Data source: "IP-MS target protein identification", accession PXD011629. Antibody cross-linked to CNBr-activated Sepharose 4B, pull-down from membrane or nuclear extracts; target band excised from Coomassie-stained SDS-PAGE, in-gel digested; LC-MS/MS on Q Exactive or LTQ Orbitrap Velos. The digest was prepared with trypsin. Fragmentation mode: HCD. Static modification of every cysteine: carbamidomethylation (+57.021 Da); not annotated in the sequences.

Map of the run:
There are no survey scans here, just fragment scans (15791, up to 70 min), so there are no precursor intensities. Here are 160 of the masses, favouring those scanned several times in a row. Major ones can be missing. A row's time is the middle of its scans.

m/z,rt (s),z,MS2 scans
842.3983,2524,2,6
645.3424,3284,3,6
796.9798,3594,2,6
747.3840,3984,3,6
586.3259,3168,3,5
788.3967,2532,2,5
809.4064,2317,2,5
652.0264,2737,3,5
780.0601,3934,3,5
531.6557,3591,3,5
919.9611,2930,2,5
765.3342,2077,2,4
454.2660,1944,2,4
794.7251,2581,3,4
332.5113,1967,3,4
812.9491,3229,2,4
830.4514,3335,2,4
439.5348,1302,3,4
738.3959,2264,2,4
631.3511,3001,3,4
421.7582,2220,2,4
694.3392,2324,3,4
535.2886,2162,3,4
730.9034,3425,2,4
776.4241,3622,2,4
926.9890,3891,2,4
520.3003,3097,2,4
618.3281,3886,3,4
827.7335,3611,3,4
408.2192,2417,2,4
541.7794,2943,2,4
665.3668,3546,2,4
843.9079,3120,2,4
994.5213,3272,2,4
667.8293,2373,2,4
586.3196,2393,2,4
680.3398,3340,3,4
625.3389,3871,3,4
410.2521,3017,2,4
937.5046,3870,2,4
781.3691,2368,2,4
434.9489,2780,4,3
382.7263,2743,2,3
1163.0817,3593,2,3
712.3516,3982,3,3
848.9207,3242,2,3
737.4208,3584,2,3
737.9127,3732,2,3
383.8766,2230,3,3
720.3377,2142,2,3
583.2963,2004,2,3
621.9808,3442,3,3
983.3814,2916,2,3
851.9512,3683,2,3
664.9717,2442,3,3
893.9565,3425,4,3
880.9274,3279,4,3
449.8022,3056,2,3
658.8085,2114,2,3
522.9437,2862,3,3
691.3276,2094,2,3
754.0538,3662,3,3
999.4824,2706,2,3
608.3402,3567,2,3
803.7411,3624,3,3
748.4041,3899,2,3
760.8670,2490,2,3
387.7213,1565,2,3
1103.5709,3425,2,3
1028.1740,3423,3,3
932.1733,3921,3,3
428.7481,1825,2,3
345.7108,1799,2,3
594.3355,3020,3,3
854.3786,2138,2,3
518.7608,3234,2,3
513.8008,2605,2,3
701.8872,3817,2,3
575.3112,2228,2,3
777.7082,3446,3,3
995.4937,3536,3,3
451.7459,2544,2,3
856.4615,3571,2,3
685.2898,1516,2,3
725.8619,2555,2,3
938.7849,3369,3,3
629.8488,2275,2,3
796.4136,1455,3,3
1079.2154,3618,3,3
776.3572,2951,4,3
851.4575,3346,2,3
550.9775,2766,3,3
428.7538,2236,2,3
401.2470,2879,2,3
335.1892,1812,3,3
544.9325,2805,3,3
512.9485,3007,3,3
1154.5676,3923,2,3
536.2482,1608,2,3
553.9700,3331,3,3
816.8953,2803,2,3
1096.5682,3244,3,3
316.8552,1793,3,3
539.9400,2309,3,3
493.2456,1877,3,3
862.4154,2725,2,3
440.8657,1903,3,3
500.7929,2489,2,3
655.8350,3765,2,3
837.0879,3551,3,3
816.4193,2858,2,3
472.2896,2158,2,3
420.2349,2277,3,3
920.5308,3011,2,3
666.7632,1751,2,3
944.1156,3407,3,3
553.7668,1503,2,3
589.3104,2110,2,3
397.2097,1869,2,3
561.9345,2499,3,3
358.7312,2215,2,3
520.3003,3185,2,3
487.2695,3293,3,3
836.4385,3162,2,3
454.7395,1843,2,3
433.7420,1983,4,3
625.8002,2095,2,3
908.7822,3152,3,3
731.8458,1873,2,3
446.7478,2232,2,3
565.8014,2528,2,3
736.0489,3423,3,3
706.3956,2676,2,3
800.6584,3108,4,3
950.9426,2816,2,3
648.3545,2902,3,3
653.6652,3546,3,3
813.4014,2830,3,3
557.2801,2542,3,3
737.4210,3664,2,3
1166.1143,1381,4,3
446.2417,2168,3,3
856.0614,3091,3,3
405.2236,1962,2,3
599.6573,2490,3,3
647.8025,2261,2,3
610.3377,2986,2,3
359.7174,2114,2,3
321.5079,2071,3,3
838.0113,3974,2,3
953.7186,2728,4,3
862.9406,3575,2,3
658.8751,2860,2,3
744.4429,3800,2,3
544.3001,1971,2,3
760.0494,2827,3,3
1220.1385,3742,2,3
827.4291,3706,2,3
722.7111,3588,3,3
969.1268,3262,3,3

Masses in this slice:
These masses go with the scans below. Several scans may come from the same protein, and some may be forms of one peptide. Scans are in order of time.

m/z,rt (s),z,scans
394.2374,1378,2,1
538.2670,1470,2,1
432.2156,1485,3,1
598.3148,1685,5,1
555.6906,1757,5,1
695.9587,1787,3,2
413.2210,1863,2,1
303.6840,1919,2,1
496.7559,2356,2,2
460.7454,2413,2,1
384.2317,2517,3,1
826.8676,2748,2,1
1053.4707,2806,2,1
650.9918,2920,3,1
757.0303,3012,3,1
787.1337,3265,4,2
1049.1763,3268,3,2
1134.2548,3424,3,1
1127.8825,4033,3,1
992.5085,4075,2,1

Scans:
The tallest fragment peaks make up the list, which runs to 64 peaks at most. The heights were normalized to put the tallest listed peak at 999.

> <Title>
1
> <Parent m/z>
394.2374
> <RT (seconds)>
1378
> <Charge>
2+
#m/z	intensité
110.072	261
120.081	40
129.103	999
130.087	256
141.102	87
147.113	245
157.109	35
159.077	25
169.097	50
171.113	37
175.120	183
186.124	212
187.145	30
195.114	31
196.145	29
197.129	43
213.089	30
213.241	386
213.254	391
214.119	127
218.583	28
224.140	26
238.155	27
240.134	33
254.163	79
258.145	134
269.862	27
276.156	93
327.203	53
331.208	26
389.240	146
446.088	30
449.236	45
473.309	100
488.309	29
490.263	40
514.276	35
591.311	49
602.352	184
First choice: GKNVLEK [probable]
Protein: T-cell surface antigen CD2 (CD2, P06729, Homo sapiens)
Identified fragments:
| m/z | ion |
|---|---|
| 129.103 | y1-H2O |
| 130.087 | y1-NH3 |
| 147.113 | y1 |
| 169.097 | b2-NH3 |
| 186.124 | b2 |
| 258.145 | y2-H2O |
| 276.156 | y2 |
| 327.203 | internal NVL |
| 389.240 | y3 |
| 488.309 | y4 |
| 602.352 | y5 |

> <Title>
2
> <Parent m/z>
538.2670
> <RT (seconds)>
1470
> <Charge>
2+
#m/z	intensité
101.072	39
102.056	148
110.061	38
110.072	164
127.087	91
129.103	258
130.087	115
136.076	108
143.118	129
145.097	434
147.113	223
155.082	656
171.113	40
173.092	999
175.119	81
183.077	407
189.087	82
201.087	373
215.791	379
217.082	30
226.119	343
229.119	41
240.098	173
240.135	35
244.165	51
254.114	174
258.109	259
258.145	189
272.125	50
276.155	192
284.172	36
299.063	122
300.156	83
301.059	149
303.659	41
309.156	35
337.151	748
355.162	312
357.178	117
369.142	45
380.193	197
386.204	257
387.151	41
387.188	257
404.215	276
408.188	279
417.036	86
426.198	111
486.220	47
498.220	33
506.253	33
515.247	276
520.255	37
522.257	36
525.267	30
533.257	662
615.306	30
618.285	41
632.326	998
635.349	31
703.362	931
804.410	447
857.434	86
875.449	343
First choice: EAATAVEQEK [secure]
Protein: BAG family molecular chaperone regulator 2 (BAG2, O95816, Homo sapiens)
Identified fragments:
| m/z | ion |
|---|---|
| 101.072 | imm Q |
| 102.056 | a1 |
| 129.103 | y1-H2O |
| 130.087 | y1-NH3 |
| 143.118 | internal AV-CO |
| 147.113 | y1 |
| 171.113 | internal AV |
| 173.092 | a2 |
| 183.077 | b2-H2O |
| 201.087 | b2 |
| 229.119 | internal VE |
| 240.098 | internal EQ-H2O |
| 254.114 | b3-H2O |
| 258.109 | internal EQ |
| 258.145 | y2-H2O |
| 272.125 | b3 |
| 276.155 | y2 |
| 300.156 | internal AVE |
| 355.162 | b4-H2O |
| 357.178 | internal VEQ |
| 369.142 | internal EQE-H2O |
| 386.204 | y3-H2O |
| 387.151 | internal EQE |
| 387.188 | y3-NH3 |
| 404.215 | y3 |
| 426.198 | b5-H2O |
| 486.220 | internal VEQE |
| 515.247 | y4-H2O |
| 525.267 | b6-H2O |
| 533.257 | y4 |
| 632.326 | y5 |
| 703.362 | y6 |
| 804.410 | y7 |
| 857.434 | y8-H2O |
| 875.449 | y8 |

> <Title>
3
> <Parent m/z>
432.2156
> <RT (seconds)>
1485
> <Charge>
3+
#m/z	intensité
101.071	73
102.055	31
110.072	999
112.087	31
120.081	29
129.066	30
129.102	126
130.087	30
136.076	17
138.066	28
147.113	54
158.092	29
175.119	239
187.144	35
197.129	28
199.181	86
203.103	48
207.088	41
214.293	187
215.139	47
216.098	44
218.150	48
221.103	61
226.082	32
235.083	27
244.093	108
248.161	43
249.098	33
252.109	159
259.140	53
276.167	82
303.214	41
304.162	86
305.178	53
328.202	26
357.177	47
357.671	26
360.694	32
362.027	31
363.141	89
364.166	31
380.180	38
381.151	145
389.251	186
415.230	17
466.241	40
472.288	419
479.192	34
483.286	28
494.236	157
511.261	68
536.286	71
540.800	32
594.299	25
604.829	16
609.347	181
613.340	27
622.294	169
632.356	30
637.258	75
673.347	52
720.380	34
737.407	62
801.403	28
First choice: HNEIQHM(ox)ITR [secure]
Protein: Transcription termination factor 3, mitochondrial (MTERF3, Q96E29, Homo sapiens)
Identified fragments:
| m/z | ion |
|---|---|
| 101.071 | imm Q |
| 102.055 | imm E |
| 110.072 | imm H |
| 112.087 | imm R-NH3 |
| 158.092 | y1-NH3 |
| 175.119 | y1 |
| 187.144 | internal IT-CO |
| 197.129 | internal IT-H2O |
| 215.139 | internal IT |
| 216.098 | internal NE-CO |
| 226.082 | internal NE-H2O |
| 235.083 | b2-NH3 |
| 244.093 | internal NE |
| 252.109 | b2 |
| 259.140 | y2-NH3 |
| 276.167 | y2 |
| 357.177 | internal NEI |
| 363.141 | b3-H2O |
| 380.180 | b6²⁺ |
| 381.151 | b3 |
| 389.251 | y3 |
| 466.241 | a4 |
| 472.288 | y4-CH4SO |
| 494.236 | b4 |
| 536.286 | y4 |
| 594.299 | a5 |
| 609.347 | y5-CH4SO |
| 622.294 | b5 |
| 673.347 | y5 |
| 737.407 | y6-CH4SO |
| 801.403 | y6 |

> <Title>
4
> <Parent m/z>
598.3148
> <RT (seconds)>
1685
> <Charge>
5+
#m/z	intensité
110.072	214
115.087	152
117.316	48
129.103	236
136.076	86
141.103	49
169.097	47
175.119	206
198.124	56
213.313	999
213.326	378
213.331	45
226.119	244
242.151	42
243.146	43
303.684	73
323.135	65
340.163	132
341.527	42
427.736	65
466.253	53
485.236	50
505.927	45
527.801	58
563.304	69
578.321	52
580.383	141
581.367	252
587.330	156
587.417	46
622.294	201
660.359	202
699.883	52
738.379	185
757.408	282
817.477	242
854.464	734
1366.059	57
First choice: GRKPHQIPASTPQNPATSQHPPPPPGHR [probable]
Protein: T-cell surface antigen CD2 (CD2, P06729, Homo sapiens)
Identified fragments:
| m/z | ion |
|---|---|
| 110.072 | imm H |
| 141.103 | internal PA-CO |
| 169.097 | internal PA |
| 175.119 | y1 |
| 198.124 | internal PQ-CO |
| 226.119 | internal PQ |
| 242.151 | internal QI |
| 340.163 | internal PQN |
| 427.736 | y8²⁺ |
| 466.253 | y4 |
| 485.236 | internal PATSQ |
| 527.801 | b10-H2O²⁺ |
| 563.304 | y5 |
| 578.321 | b11-H2O²⁺ |
| 587.330 | b11²⁺ |
| 622.294 | internal PATSQH |
| 660.359 | y6 |
| 699.883 | b13²⁺ |
| 738.379 | y14²⁺ |
| 757.408 | y7 |
| 817.477 | b7 |
| 854.464 | y8 |

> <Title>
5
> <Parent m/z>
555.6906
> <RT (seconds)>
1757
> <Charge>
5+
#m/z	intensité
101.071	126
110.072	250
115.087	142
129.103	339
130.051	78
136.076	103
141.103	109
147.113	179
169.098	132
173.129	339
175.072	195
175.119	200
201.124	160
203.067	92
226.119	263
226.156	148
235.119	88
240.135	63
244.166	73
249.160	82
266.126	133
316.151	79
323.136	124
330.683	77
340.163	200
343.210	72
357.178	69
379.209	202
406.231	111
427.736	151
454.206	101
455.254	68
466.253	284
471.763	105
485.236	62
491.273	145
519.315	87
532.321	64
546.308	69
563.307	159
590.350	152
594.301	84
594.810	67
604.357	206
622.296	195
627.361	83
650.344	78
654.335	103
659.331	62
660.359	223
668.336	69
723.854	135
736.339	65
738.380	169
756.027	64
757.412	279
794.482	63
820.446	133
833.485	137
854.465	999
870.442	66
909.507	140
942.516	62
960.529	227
Compared with scan 4, this peptide measures about 213.12 Da lighter. Recurring here: that scan's y1, y4, y5, y6, y7, y8, y8²⁺ and y14²⁺. Shifted by that mass: that scan's b7 to 604.357 (b5 here).
First choice: KPHQIPASTPQNPATSQHPPPPPGHR [secure]
Protein: T-cell surface antigen CD2 (CD2, P06729, Homo sapiens)
Identified fragments:
| m/z | ion |
|---|---|
| 101.071 | imm Q |
| 110.072 | imm H |
| 141.103 | internal PA-CO |
| 169.098 | internal PA |
| 175.119 | y1 |
| 226.119 | internal PQ |
| 226.156 | b2 |
| 235.119 | internal PH |
| 266.126 | internal HQ |
| 330.683 | y6²⁺ |
| 340.163 | internal PQN |
| 357.178 | internal PAST |
| 379.209 | y7²⁺ |
| 427.736 | y8²⁺ |
| 454.206 | internal TSQH |
| 466.253 | y4 |
| 471.763 | b9-H2O²⁺ |
| 485.236 | internal PATSQ |
| 491.273 | b4 |
| 563.307 | y5 |
| 594.810 | y11-H2O²⁺ |
| 604.357 | b5 |
| 622.296 | internal PATSQH |
| 650.344 | b12²⁺ |
| 654.335 | y12²⁺ |
| 660.359 | y6 |
| 668.336 | y19³⁺ |
| 738.380 | y14²⁺ |
| 757.412 | y7 |
| 854.465 | y8 |
| 942.516 | b9-H2O |
| 960.529 | b9 |

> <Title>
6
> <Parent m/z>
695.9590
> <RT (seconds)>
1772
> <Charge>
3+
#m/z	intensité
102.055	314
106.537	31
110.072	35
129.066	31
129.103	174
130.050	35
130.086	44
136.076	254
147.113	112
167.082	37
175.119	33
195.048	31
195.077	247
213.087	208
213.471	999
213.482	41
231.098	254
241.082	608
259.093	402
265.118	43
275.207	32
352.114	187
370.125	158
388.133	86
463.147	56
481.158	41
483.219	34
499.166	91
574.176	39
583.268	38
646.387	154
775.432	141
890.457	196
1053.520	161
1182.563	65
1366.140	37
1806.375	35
First choice: EEEEEEEEYDEGSNLKK [secure]
Protein: Malectin (MLEC, Q14165, Homo sapiens)
Identified fragments:
| m/z | ion |
|---|---|
| 102.055 | a1 |
| 129.103 | y1-H2O |
| 130.086 | y1-NH3 |
| 136.076 | imm Y |
| 147.113 | y1 |
| 231.098 | a2 |
| 241.082 | b2-H2O |
| 259.093 | b2 |
| 275.207 | y2 |
| 370.125 | b3-H2O |
| 388.133 | b3 |
| 499.166 | b4-H2O |
| 583.268 | y10-NH3²⁺ |
| 646.387 | y6 |
| 775.432 | y7 |
| 890.457 | y8 |
| 1053.520 | y9 |
| 1182.563 | y10 |

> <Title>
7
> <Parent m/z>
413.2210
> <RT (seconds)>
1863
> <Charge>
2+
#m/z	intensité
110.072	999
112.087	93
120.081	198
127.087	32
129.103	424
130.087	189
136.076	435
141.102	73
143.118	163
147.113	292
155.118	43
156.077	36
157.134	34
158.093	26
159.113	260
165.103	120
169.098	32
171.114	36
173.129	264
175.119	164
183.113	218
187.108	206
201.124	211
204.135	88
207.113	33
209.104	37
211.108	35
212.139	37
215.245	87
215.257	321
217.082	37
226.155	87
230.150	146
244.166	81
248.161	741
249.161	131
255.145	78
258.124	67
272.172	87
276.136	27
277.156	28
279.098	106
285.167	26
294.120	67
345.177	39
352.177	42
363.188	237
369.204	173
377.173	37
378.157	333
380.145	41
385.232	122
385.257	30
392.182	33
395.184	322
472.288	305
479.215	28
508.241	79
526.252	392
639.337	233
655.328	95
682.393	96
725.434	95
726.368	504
First choice: VSIYDTK [secure]
Protein: T-cell surface antigen CD2 (CD2, P06729, Homo sapiens)
Identified fragments:
| m/z | ion |
|---|---|
| 129.103 | y1-H2O |
| 130.087 | y1-NH3 |
| 136.076 | imm Y |
| 147.113 | y1 |
| 159.113 | a2 |
| 169.098 | b2-H2O |
| 187.108 | b2 |
| 230.150 | y2-H2O |
| 248.161 | y2 |
| 345.177 | y3-H2O |
| 363.188 | y3 |
| 380.145 | internal YDT |
| 392.182 | internal IYD |
| 479.215 | internal SIYD |
| 508.241 | y4-H2O |
| 526.252 | y4 |
| 639.337 | y5 |
| 726.368 | y6 |

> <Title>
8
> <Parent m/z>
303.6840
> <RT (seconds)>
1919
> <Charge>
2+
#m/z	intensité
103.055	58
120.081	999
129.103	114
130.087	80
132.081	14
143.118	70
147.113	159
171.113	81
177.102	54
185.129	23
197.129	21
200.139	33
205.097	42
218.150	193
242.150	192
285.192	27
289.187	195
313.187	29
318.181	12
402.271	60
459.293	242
First choice: unassigned

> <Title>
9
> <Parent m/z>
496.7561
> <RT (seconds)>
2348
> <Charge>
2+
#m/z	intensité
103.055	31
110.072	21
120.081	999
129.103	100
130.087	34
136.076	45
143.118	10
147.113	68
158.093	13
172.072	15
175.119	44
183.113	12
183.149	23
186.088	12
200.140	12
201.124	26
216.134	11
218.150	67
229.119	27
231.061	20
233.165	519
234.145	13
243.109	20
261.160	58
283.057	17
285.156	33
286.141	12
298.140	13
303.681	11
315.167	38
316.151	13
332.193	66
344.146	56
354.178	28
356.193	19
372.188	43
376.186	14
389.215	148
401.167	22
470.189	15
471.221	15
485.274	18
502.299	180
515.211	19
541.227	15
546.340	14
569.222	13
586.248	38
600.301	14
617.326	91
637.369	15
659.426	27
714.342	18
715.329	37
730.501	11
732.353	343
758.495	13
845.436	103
First choice: FLDDLGNAK [secure]
Protein: BAG family molecular chaperone regulator 2 (BAG2, O95816, Homo sapiens)
Identified fragments:
| m/z | ion |
|---|---|
| 120.081 | imm F |
| 129.103 | y1-H2O |
| 130.087 | y1-NH3 |
| 147.113 | y1 |
| 158.093 | internal NA-CO |
| 172.072 | internal GN |
| 186.088 | internal NA |
| 200.140 | y2-H2O |
| 201.124 | y2-NH3 |
| 218.150 | y2 |
| 229.119 | internal LD |
| 231.061 | internal DD |
| 233.165 | a2 |
| 243.109 | internal GNA |
| 261.160 | b2 |
| 285.156 | internal LGN |
| 286.141 | internal DLG |
| 315.167 | y3-NH3 |
| 332.193 | y3 |
| 344.146 | internal LDD |
| 356.193 | internal LGNA |
| 372.188 | y4-NH3 |
| 376.186 | b3 |
| 389.215 | y4 |
| 401.167 | internal DDLG |
| 485.274 | y5-NH3 |
| 502.299 | y5 |
| 600.301 | y6-NH3 |
| 617.326 | y6 |
| 714.342 | y7-H2O |
| 715.329 | y7-NH3 |
| 732.353 | y7 |
| 845.436 | y8 |

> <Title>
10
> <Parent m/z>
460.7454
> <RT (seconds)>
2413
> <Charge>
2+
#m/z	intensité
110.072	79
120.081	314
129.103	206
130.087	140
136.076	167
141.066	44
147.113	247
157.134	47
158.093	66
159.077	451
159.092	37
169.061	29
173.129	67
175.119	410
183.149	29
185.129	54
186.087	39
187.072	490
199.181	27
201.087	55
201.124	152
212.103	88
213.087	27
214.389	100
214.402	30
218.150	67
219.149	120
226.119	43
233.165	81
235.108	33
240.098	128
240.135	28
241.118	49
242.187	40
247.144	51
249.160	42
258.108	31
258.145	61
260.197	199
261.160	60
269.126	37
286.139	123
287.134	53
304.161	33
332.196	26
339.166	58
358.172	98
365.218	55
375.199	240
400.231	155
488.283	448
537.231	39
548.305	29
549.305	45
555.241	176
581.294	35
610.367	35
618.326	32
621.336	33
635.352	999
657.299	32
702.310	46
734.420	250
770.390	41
First choice: DAVFLAER [secure]
Protein: Cell division cycle protein 27 homolog (CDC27, P30260, Homo sapiens)
Identified fragments:
| m/z | ion |
|---|---|
| 120.081 | imm F |
| 157.134 | internal LA-CO |
| 158.093 | y1-NH3 |
| 159.077 | a2 |
| 169.061 | b2-H2O |
| 175.119 | y1 |
| 185.129 | internal LA |
| 187.072 | b2 |
| 201.087 | internal AE |
| 219.149 | internal VF-CO |
| 233.165 | internal FL-CO |
| 247.144 | internal VF |
| 258.145 | a3 |
| 261.160 | internal FL |
| 286.139 | b3 |
| 287.134 | y2-NH3 |
| 304.161 | y2 |
| 332.196 | internal FLA |
| 358.172 | y3-NH3 |
| 375.199 | y3 |
| 488.283 | y4 |
| 618.326 | y5-NH3 |
| 635.352 | y5 |
| 734.420 | y6 |

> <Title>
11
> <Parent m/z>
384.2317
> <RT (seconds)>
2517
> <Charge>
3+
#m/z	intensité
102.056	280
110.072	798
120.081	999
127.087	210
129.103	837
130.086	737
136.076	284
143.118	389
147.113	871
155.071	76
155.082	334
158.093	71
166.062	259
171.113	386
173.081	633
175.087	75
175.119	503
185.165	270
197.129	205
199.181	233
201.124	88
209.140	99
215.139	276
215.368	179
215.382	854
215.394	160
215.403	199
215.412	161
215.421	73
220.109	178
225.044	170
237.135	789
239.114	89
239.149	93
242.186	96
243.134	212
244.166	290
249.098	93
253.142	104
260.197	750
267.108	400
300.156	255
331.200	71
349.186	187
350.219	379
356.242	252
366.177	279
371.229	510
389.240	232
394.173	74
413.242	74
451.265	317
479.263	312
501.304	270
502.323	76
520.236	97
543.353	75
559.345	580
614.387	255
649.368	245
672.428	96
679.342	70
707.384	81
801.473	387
First choice: LVHEIGLELK [secure]
Protein: Pseudouridylate synthase TRUB2, mitochondrial (TRUB2, O95900, Homo sapiens)
Identified fragments:
| m/z | ion |
|---|---|
| 102.056 | imm E |
| 110.072 | imm H |
| 129.103 | y1-H2O |
| 130.086 | y1-NH3 |
| 147.113 | y1 |
| 185.165 | a2 |
| 242.186 | y2-H2O |
| 260.197 | y2 |
| 300.156 | internal EIG |
| 350.219 | b3 |
| 366.177 | internal VHE |
| 371.229 | y3-H2O |
| 389.240 | y3 |
| 413.242 | internal EIGL |
| 451.265 | a4 |
| 479.263 | b4 |
| 502.323 | y4 |
| 559.345 | y5 |
| 649.368 | b6 |
| 672.428 | y6 |
| 801.473 | y7 |

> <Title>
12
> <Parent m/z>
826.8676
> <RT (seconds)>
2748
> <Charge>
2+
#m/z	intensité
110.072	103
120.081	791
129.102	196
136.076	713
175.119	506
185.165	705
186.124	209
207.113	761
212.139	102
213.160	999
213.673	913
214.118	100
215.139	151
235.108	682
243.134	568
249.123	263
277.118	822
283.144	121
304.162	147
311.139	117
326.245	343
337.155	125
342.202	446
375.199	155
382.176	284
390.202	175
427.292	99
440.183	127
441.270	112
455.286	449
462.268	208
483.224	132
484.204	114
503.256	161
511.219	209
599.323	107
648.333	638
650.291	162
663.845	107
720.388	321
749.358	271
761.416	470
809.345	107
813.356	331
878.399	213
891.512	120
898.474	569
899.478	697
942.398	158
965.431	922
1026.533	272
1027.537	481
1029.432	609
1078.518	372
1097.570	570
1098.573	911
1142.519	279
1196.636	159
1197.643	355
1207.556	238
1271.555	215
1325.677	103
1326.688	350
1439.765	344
First choice: AYFELSEYM(ox)QAER [secure]
Protein: Cell division cycle protein 27 homolog (CDC27, P30260, Homo sapiens)
Identified fragments:
| m/z | ion |
|---|---|
| 120.081 | imm F |
| 136.076 | imm Y |
| 175.119 | y1 |
| 207.113 | a2 |
| 235.108 | b2 |
| 304.162 | y2 |
| 375.199 | y3 |
| 382.176 | b3 |
| 390.202 | internal FEL |
| 440.183 | internal YFE |
| 483.224 | a4 |
| 503.256 | y4 |
| 511.219 | b4 |
| 650.291 | y5 |
| 749.358 | y6-CH4SO |
| 813.356 | y6 |
| 878.399 | y7-CH4SO |
| 942.398 | y7 |
| 965.431 | y8-CH4SO |
| 1029.432 | y8 |
| 1078.518 | y9-CH4SO |
| 1142.519 | y9 |
| 1207.556 | y10-CH4SO |
| 1271.555 | y10 |
Another precursor seems to contribute: LVLEVAQHLGESTVR (2+), giving b2 213.160, b3 326.245, b4 455.286, y4 462.268, y6 648.333, y7 761.416, y8 898.474, y9 1026.533, y10 1097.570, y11 1196.636, y12 1325.677

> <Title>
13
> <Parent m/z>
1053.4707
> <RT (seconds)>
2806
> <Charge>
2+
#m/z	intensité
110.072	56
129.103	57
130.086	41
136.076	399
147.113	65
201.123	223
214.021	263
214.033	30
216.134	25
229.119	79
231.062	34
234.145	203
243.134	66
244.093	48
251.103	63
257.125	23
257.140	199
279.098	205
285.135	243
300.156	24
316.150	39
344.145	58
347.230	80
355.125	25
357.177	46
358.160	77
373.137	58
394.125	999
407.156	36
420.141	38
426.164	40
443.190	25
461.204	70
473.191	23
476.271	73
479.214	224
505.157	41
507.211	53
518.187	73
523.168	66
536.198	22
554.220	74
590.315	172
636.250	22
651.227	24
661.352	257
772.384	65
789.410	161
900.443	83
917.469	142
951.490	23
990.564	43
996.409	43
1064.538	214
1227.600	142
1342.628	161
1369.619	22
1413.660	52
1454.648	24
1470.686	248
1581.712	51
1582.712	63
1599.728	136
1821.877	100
First choice: YDDIEGAN(deam)YFQQANELSK [secure]
Protein: NADH-ubiquinone oxidoreductase 75 kDa subunit, mitochondrial (NDUFS1, P28331, Homo sapiens)
Identified fragments:
| m/z | ion |
|---|---|
| 129.103 | y1-H2O |
| 130.086 | y1-NH3 |
| 136.076 | imm Y |
| 147.113 | y1 |
| 201.123 | internal LS |
| 216.134 | y2-H2O |
| 229.119 | internal DI |
| 231.062 | internal DD |
| 234.145 | y2 |
| 243.134 | internal IE |
| 244.093 | internal NE |
| 251.103 | a2 |
| 257.125 | internal QQ |
| 279.098 | b2 |
| 300.156 | internal IEG |
| 344.145 | internal DDI |
| 347.230 | y3 |
| 357.177 | internal NEL |
| 358.160 | internal DIE |
| 373.137 | internal EGAN(deam) |
| 394.125 | b3 |
| 407.156 | internal GAN(deam)Y |
| 426.164 | internal N(deam)YF |
| 443.190 | internal QANE |
| 473.191 | internal DDIE |
| 476.271 | y4 |
| 479.214 | a4 |
| 507.211 | b4 |
| 590.315 | y5 |
| 636.250 | b5 |
| 661.352 | y6 |
| 772.384 | y7-NH3 |
| 789.410 | y7 |
| 900.443 | y8-NH3 |
| 917.469 | y8 |
| 1064.538 | y9 |
| 1227.600 | y10 |
| 1342.628 | y11 |
| 1413.660 | y12 |
| 1470.686 | y13 |
| 1581.712 | y14-H2O |
| 1582.712 | y14-NH3 |
| 1599.728 | y14 |

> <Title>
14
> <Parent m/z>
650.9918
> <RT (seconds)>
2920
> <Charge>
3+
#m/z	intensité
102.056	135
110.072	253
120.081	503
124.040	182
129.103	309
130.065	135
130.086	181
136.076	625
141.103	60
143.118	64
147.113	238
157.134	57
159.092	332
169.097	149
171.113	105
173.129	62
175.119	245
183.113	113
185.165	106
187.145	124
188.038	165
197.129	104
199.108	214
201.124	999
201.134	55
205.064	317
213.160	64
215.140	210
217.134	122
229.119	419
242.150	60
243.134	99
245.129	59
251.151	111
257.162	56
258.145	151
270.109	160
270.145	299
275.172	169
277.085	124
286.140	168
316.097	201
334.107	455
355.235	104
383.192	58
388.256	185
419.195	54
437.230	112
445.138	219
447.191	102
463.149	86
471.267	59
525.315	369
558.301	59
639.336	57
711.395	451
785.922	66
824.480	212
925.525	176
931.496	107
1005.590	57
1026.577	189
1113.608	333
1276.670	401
First choice: VEGM(ox)EIYSTTLWHLQK [secure]
Protein: Cell division cycle protein 27 homolog (CDC27, P30260, Homo sapiens)
Identified fragments:
| m/z | ion |
|---|---|
| 102.056 | imm E |
| 110.072 | imm H |
| 129.103 | y1-H2O |
| 130.086 | y1-NH3 |
| 136.076 | imm Y |
| 147.113 | y1 |
| 159.092 | imm W |
| 187.145 | internal TL-CO |
| 197.129 | internal TL-H2O |
| 201.124 | a2 |
| 205.064 | internal GM(ox) |
| 215.140 | internal TL |
| 229.119 | b2 |
| 242.150 | internal LQ |
| 243.134 | internal EI |
| 251.151 | internal HL |
| 257.162 | y2-H2O |
| 258.145 | a3 |
| 275.172 | y2 |
| 277.085 | internal M(ox)E |
| 286.140 | b3 |
| 316.097 | internal EGM(ox)-H2O |
| 334.107 | internal EGM(ox) |
| 388.256 | y3 |
| 437.230 | internal LWH |
| 447.191 | internal GM(ox)EI |
| 463.149 | internal EGM(ox)E |
| 525.315 | y4 |
| 711.395 | y5 |
| 824.480 | y6 |
| 925.525 | y7 |
| 1026.577 | y8 |
| 1113.608 | y9 |
| 1276.670 | y10 |

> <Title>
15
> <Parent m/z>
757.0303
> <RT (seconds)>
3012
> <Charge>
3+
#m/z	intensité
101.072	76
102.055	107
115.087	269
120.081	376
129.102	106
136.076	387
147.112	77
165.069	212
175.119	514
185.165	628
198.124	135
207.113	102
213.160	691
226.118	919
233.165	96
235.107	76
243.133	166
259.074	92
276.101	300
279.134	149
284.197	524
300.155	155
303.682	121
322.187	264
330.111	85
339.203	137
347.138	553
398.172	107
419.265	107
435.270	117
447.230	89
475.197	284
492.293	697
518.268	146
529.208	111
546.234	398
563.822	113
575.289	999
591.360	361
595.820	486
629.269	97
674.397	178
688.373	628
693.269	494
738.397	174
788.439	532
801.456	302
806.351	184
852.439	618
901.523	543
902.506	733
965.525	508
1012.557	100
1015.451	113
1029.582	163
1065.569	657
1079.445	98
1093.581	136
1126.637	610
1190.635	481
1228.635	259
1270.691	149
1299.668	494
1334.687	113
First choice: MQAQAM(diox)LEGSPQLNM(ox)VGLFR [uncertain]; else M(diox)QAQAMLEGSPQLNM(ox)VGLFR [uncertain]
Protein: Mitochondrial adenyl nucleotide antiporter SLC25A24 (SLC25A24, Q6NUK1, Homo sapiens)
Identified fragments for the leading candidate:
| m/z | ion |
|---|---|
| 101.072 | imm Q |
| 102.055 | imm E |
| 120.081 | imm F |
| 175.119 | y1 |
| 300.155 | internal LEG |
| 322.187 | y2 |
| 339.203 | internal PQL |
| 435.270 | y3 |
| 492.293 | y4 |
| 563.822 | y10-CH4SO²⁺ |
| 591.360 | y5 |
| 595.820 | y10²⁺ |
| 674.397 | y6-CH4SO |
| 693.269 | b6 |
| 738.397 | y6 |
| 788.439 | y7-CH4SO |
| 806.351 | b7 |
| 852.439 | y7 |
| 901.523 | y8-CH4SO |
| 965.525 | y8 |
| 1029.582 | y9-CH4SO |
| 1079.445 | b10 |
| 1093.581 | y9 |
| 1126.637 | y10-CH4SO |
| 1190.635 | y10 |
| 1270.691 | y12-CH4SO |
| 1334.687 | y12 |

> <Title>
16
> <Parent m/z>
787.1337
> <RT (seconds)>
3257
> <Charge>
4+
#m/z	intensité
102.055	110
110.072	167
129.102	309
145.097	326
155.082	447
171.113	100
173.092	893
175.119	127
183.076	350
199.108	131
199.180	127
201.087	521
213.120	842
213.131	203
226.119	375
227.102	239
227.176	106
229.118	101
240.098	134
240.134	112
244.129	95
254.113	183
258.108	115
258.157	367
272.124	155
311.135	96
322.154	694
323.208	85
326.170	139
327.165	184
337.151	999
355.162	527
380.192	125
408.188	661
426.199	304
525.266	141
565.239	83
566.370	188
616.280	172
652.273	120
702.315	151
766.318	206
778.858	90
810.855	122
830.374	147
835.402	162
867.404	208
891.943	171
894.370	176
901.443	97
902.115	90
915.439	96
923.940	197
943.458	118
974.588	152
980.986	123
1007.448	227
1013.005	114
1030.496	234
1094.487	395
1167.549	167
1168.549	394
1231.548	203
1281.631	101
First choice: EAATAVEQEKEILLEM(ox)IHSIQNSQDM(ox)R [secure]
Protein: BAG family molecular chaperone regulator 2 (BAG2, O95816, Homo sapiens)
Identified fragments:
| m/z | ion |
|---|---|
| 102.055 | a1 |
| 110.072 | imm H |
| 171.113 | internal AV |
| 173.092 | a2 |
| 175.119 | y1 |
| 183.076 | b2-H2O |
| 199.180 | internal IL-CO |
| 201.087 | b2 |
| 227.176 | internal IL |
| 229.118 | internal VE |
| 240.098 | internal EQ-H2O |
| 244.129 | a3 |
| 254.113 | b3-H2O |
| 258.108 | internal EQ |
| 258.157 | y2-CH4SO |
| 272.124 | b3 |
| 322.154 | y2 |
| 355.162 | b4-H2O |
| 426.199 | b5-H2O |
| 525.266 | b6-H2O |
| 565.239 | y4 |
| 616.280 | y10²⁺ |
| 652.273 | y5 |
| 702.315 | y6-CH4SO |
| 766.318 | y6 |
| 778.858 | y13-CH4SO²⁺ |
| 810.855 | y13²⁺ |
| 830.374 | y7-CH4SO |
| 835.402 | y14-CH4SO²⁺ |
| 867.404 | y14²⁺ |
| 891.943 | y15-CH4SO²⁺ |
| 894.370 | y7 |
| 901.443 | b16²⁺ |
| 915.439 | y15-NH3²⁺ |
| 923.940 | y15²⁺ |
| 943.458 | y8-CH4SO |
| 1007.448 | y8 |
| 1030.496 | y9-CH4SO |
| 1094.487 | y9 |
| 1167.549 | y10-CH4SO |
| 1168.549 | b11-H2O |
| 1231.548 | y10 |
| 1281.631 | b12-H2O |

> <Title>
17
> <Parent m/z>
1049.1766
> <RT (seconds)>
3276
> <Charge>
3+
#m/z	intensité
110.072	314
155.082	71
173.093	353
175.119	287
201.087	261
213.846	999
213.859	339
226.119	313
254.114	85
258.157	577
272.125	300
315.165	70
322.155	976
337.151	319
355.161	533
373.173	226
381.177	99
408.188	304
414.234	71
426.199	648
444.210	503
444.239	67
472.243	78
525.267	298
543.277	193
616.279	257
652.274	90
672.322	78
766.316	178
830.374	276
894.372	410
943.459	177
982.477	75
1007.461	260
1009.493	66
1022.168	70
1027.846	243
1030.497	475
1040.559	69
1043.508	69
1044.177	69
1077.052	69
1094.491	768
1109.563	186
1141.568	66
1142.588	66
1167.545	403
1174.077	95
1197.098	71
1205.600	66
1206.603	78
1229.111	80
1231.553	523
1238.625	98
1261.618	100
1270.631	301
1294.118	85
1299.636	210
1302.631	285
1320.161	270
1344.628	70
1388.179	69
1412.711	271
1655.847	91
Same neutral mass as scan 16, at another charge and at about the same time. Recurring here: that scan's y2, y5, y6, y7, y8, y9, y10 and y10²⁺.
First choice: EAATAVEQEKEILLEM(ox)IHSIQNSQDM(ox)R [secure]
Protein: BAG family molecular chaperone regulator 2 (BAG2, O95816, Homo sapiens)
Identified fragments:
| m/z | ion |
|---|---|
| 110.072 | imm H |
| 173.093 | a2 |
| 175.119 | y1 |
| 201.087 | b2 |
| 254.114 | b3-H2O |
| 258.157 | y2-CH4SO |
| 272.125 | b3 |
| 315.165 | internal AATA |
| 322.155 | y2 |
| 355.161 | b4-H2O |
| 373.173 | b4 |
| 426.199 | b5-H2O |
| 444.210 | b5 |
| 525.267 | b6-H2O |
| 543.277 | b6 |
| 616.279 | y10²⁺ |
| 652.274 | y5 |
| 672.322 | b7 |
| 766.316 | y6 |
| 830.374 | y7-CH4SO |
| 894.372 | y7 |
| 943.459 | y8-CH4SO |
| 1007.461 | y8 |
| 1027.846 | precursor-CH4SO³⁺ |
| 1030.497 | y9-CH4SO |
| 1043.508 | precursor-NH3³⁺ |
| 1094.491 | y9 |
| 1167.545 | y10-CH4SO |
| 1231.553 | y10 |
| 1238.625 | b22-H2O²⁺ |
| 1299.636 | b12 |
| 1344.628 | y11 |

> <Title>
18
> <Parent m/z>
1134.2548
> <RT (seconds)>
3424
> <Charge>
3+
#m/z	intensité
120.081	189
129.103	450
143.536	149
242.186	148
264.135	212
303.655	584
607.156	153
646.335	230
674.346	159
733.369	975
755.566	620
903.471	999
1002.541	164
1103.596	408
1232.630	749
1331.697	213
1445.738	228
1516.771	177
First choice: not identified

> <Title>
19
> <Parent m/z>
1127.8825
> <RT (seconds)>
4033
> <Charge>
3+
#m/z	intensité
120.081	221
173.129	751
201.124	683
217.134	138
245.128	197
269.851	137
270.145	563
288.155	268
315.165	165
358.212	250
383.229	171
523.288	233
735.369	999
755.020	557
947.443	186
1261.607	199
First choice: SLSLNPFLWSPFESLCEIGEKPDPDQTFK [uncertain]
Protein: Cell division cycle protein 27 homolog (CDC27, P30260, Homo sapiens), if the peptide is right
Identified fragments:
| m/z | ion |
|---|---|
| 120.081 | imm F |
| 173.129 | a2 |
| 201.124 | b2 |
| 217.134 | internal PF-CO |
| 245.128 | internal PF |
| 270.145 | b3-H2O |
| 288.155 | b3 |
| 315.165 | internal SLN |
| 358.212 | internal PFL |
| 383.229 | b4-H2O |
| 523.288 | y4 |
| 735.369 | y6 |
| 947.443 | y8 |
| 1261.607 | y11 |

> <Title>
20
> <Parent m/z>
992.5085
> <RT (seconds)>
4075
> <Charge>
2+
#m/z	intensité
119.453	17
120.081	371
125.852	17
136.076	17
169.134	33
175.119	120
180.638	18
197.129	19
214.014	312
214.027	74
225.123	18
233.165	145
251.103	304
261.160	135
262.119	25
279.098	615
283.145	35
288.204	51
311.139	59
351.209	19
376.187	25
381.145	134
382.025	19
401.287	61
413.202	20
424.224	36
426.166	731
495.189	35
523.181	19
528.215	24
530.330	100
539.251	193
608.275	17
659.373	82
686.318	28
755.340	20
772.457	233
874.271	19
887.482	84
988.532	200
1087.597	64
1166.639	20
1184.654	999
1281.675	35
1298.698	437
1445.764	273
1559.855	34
First choice: DYFLFNPVTDIEEIIR [secure]
Protein: Mitochondrial adenyl nucleotide antiporter SLC25A24 (SLC25A24, Q6NUK1, Homo sapiens)
Identified fragments:
| m/z | ion |
|---|---|
| 120.081 | imm F |
| 136.076 | imm Y |
| 169.134 | internal PV-CO |
| 175.119 | y1 |
| 197.129 | internal PV |
| 233.165 | internal FL-CO |
| 251.103 | a2 |
| 261.160 | internal FL |
| 262.119 | internal FN |
| 279.098 | b2 |
| 283.145 | internal YF-CO |
| 288.204 | y2 |
| 311.139 | internal YF |
| 401.287 | y3 |
| 413.202 | internal PVTD |
| 424.224 | internal YFL |
| 426.166 | b3 |
| 530.330 | y4 |
| 539.251 | b4 |
| 659.373 | y5 |
| 686.318 | b5 |
| 772.457 | y6 |
| 887.482 | y7 |
| 988.532 | y8 |
| 1087.597 | y9 |
| 1166.639 | y10-H2O |
| 1184.654 | y10 |
| 1281.675 | y11-NH3 |
| 1298.698 | y11 |
| 1445.764 | y12 |

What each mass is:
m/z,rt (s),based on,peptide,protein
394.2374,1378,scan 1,GKNVLEK,CD2
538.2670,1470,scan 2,EAATAVEQEK,BAG2
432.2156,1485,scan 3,HNEIQHM(ox)ITR,MTERF3
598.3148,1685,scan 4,GRKPHQIPASTPQNPATSQHPPPPPGHR,CD2
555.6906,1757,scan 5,KPHQIPASTPQNPATSQHPPPPPGHR,CD2
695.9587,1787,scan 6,EEEEEEEEYDEGSNLKK,MLEC
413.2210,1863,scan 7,VSIYDTK,CD2
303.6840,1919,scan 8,unlabelled,-
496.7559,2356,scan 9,FLDDLGNAK,BAG2
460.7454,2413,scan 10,DAVFLAER,CDC27
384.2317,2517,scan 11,LVHEIGLELK,TRUB2
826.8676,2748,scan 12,AYFELSEYM(ox)QAER,CDC27
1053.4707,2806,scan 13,YDDIEGAN(deam)YFQQANELSK,NDUFS1
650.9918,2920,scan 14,VEGM(ox)EIYSTTLWHLQK,CDC27
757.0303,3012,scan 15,MQAQAM(diox)LEGSPQLNM(ox)VGLFR (site uncertain),SLC25A24
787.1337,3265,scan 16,EAATAVEQEKEILLEM(ox)IHSIQNSQDM(ox)R,BAG2
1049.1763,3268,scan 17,EAATAVEQEKEILLEM(ox)IHSIQNSQDM(ox)R,BAG2
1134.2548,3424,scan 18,unlabelled,-
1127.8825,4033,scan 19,SLSLNPFLWSPFESLCEIGEKPDPDQTFK (uncertain),"CDC27, if the peptide is right"
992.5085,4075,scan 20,DYFLFNPVTDIEEIIR,SLC25A24

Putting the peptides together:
- Scans 1, 4, 5 and 7: 4 peptides of T-cell surface antigen CD2 (CD2, P06729, Homo sapiens). These scans cover residues 107-120 and 262-289 of its 351 residues.
- Scans 2, 9, 16 and 17: 3 peptides of BAG family molecular chaperone regulator 2 (BAG2, O95816, Homo sapiens). These scans cover residues 44-70 and 124-132 of its 211 residues.
- Scans 10, 12 and 14: 3 peptides of Cell division cycle protein 27 homolog (CDC27, P30260, Homo sapiens). These scans cover residues 23-30, 508-520 and 533-548 of its 824 residues. Scan 19 may belong here too.
- Scans 15 and 20: 2 peptides of Mitochondrial adenyl nucleotide antiporter SLC25A24 (SLC25A24, Q6NUK1, Homo sapiens). These scans cover residues 149-164 and 413-432 of its 477 residues.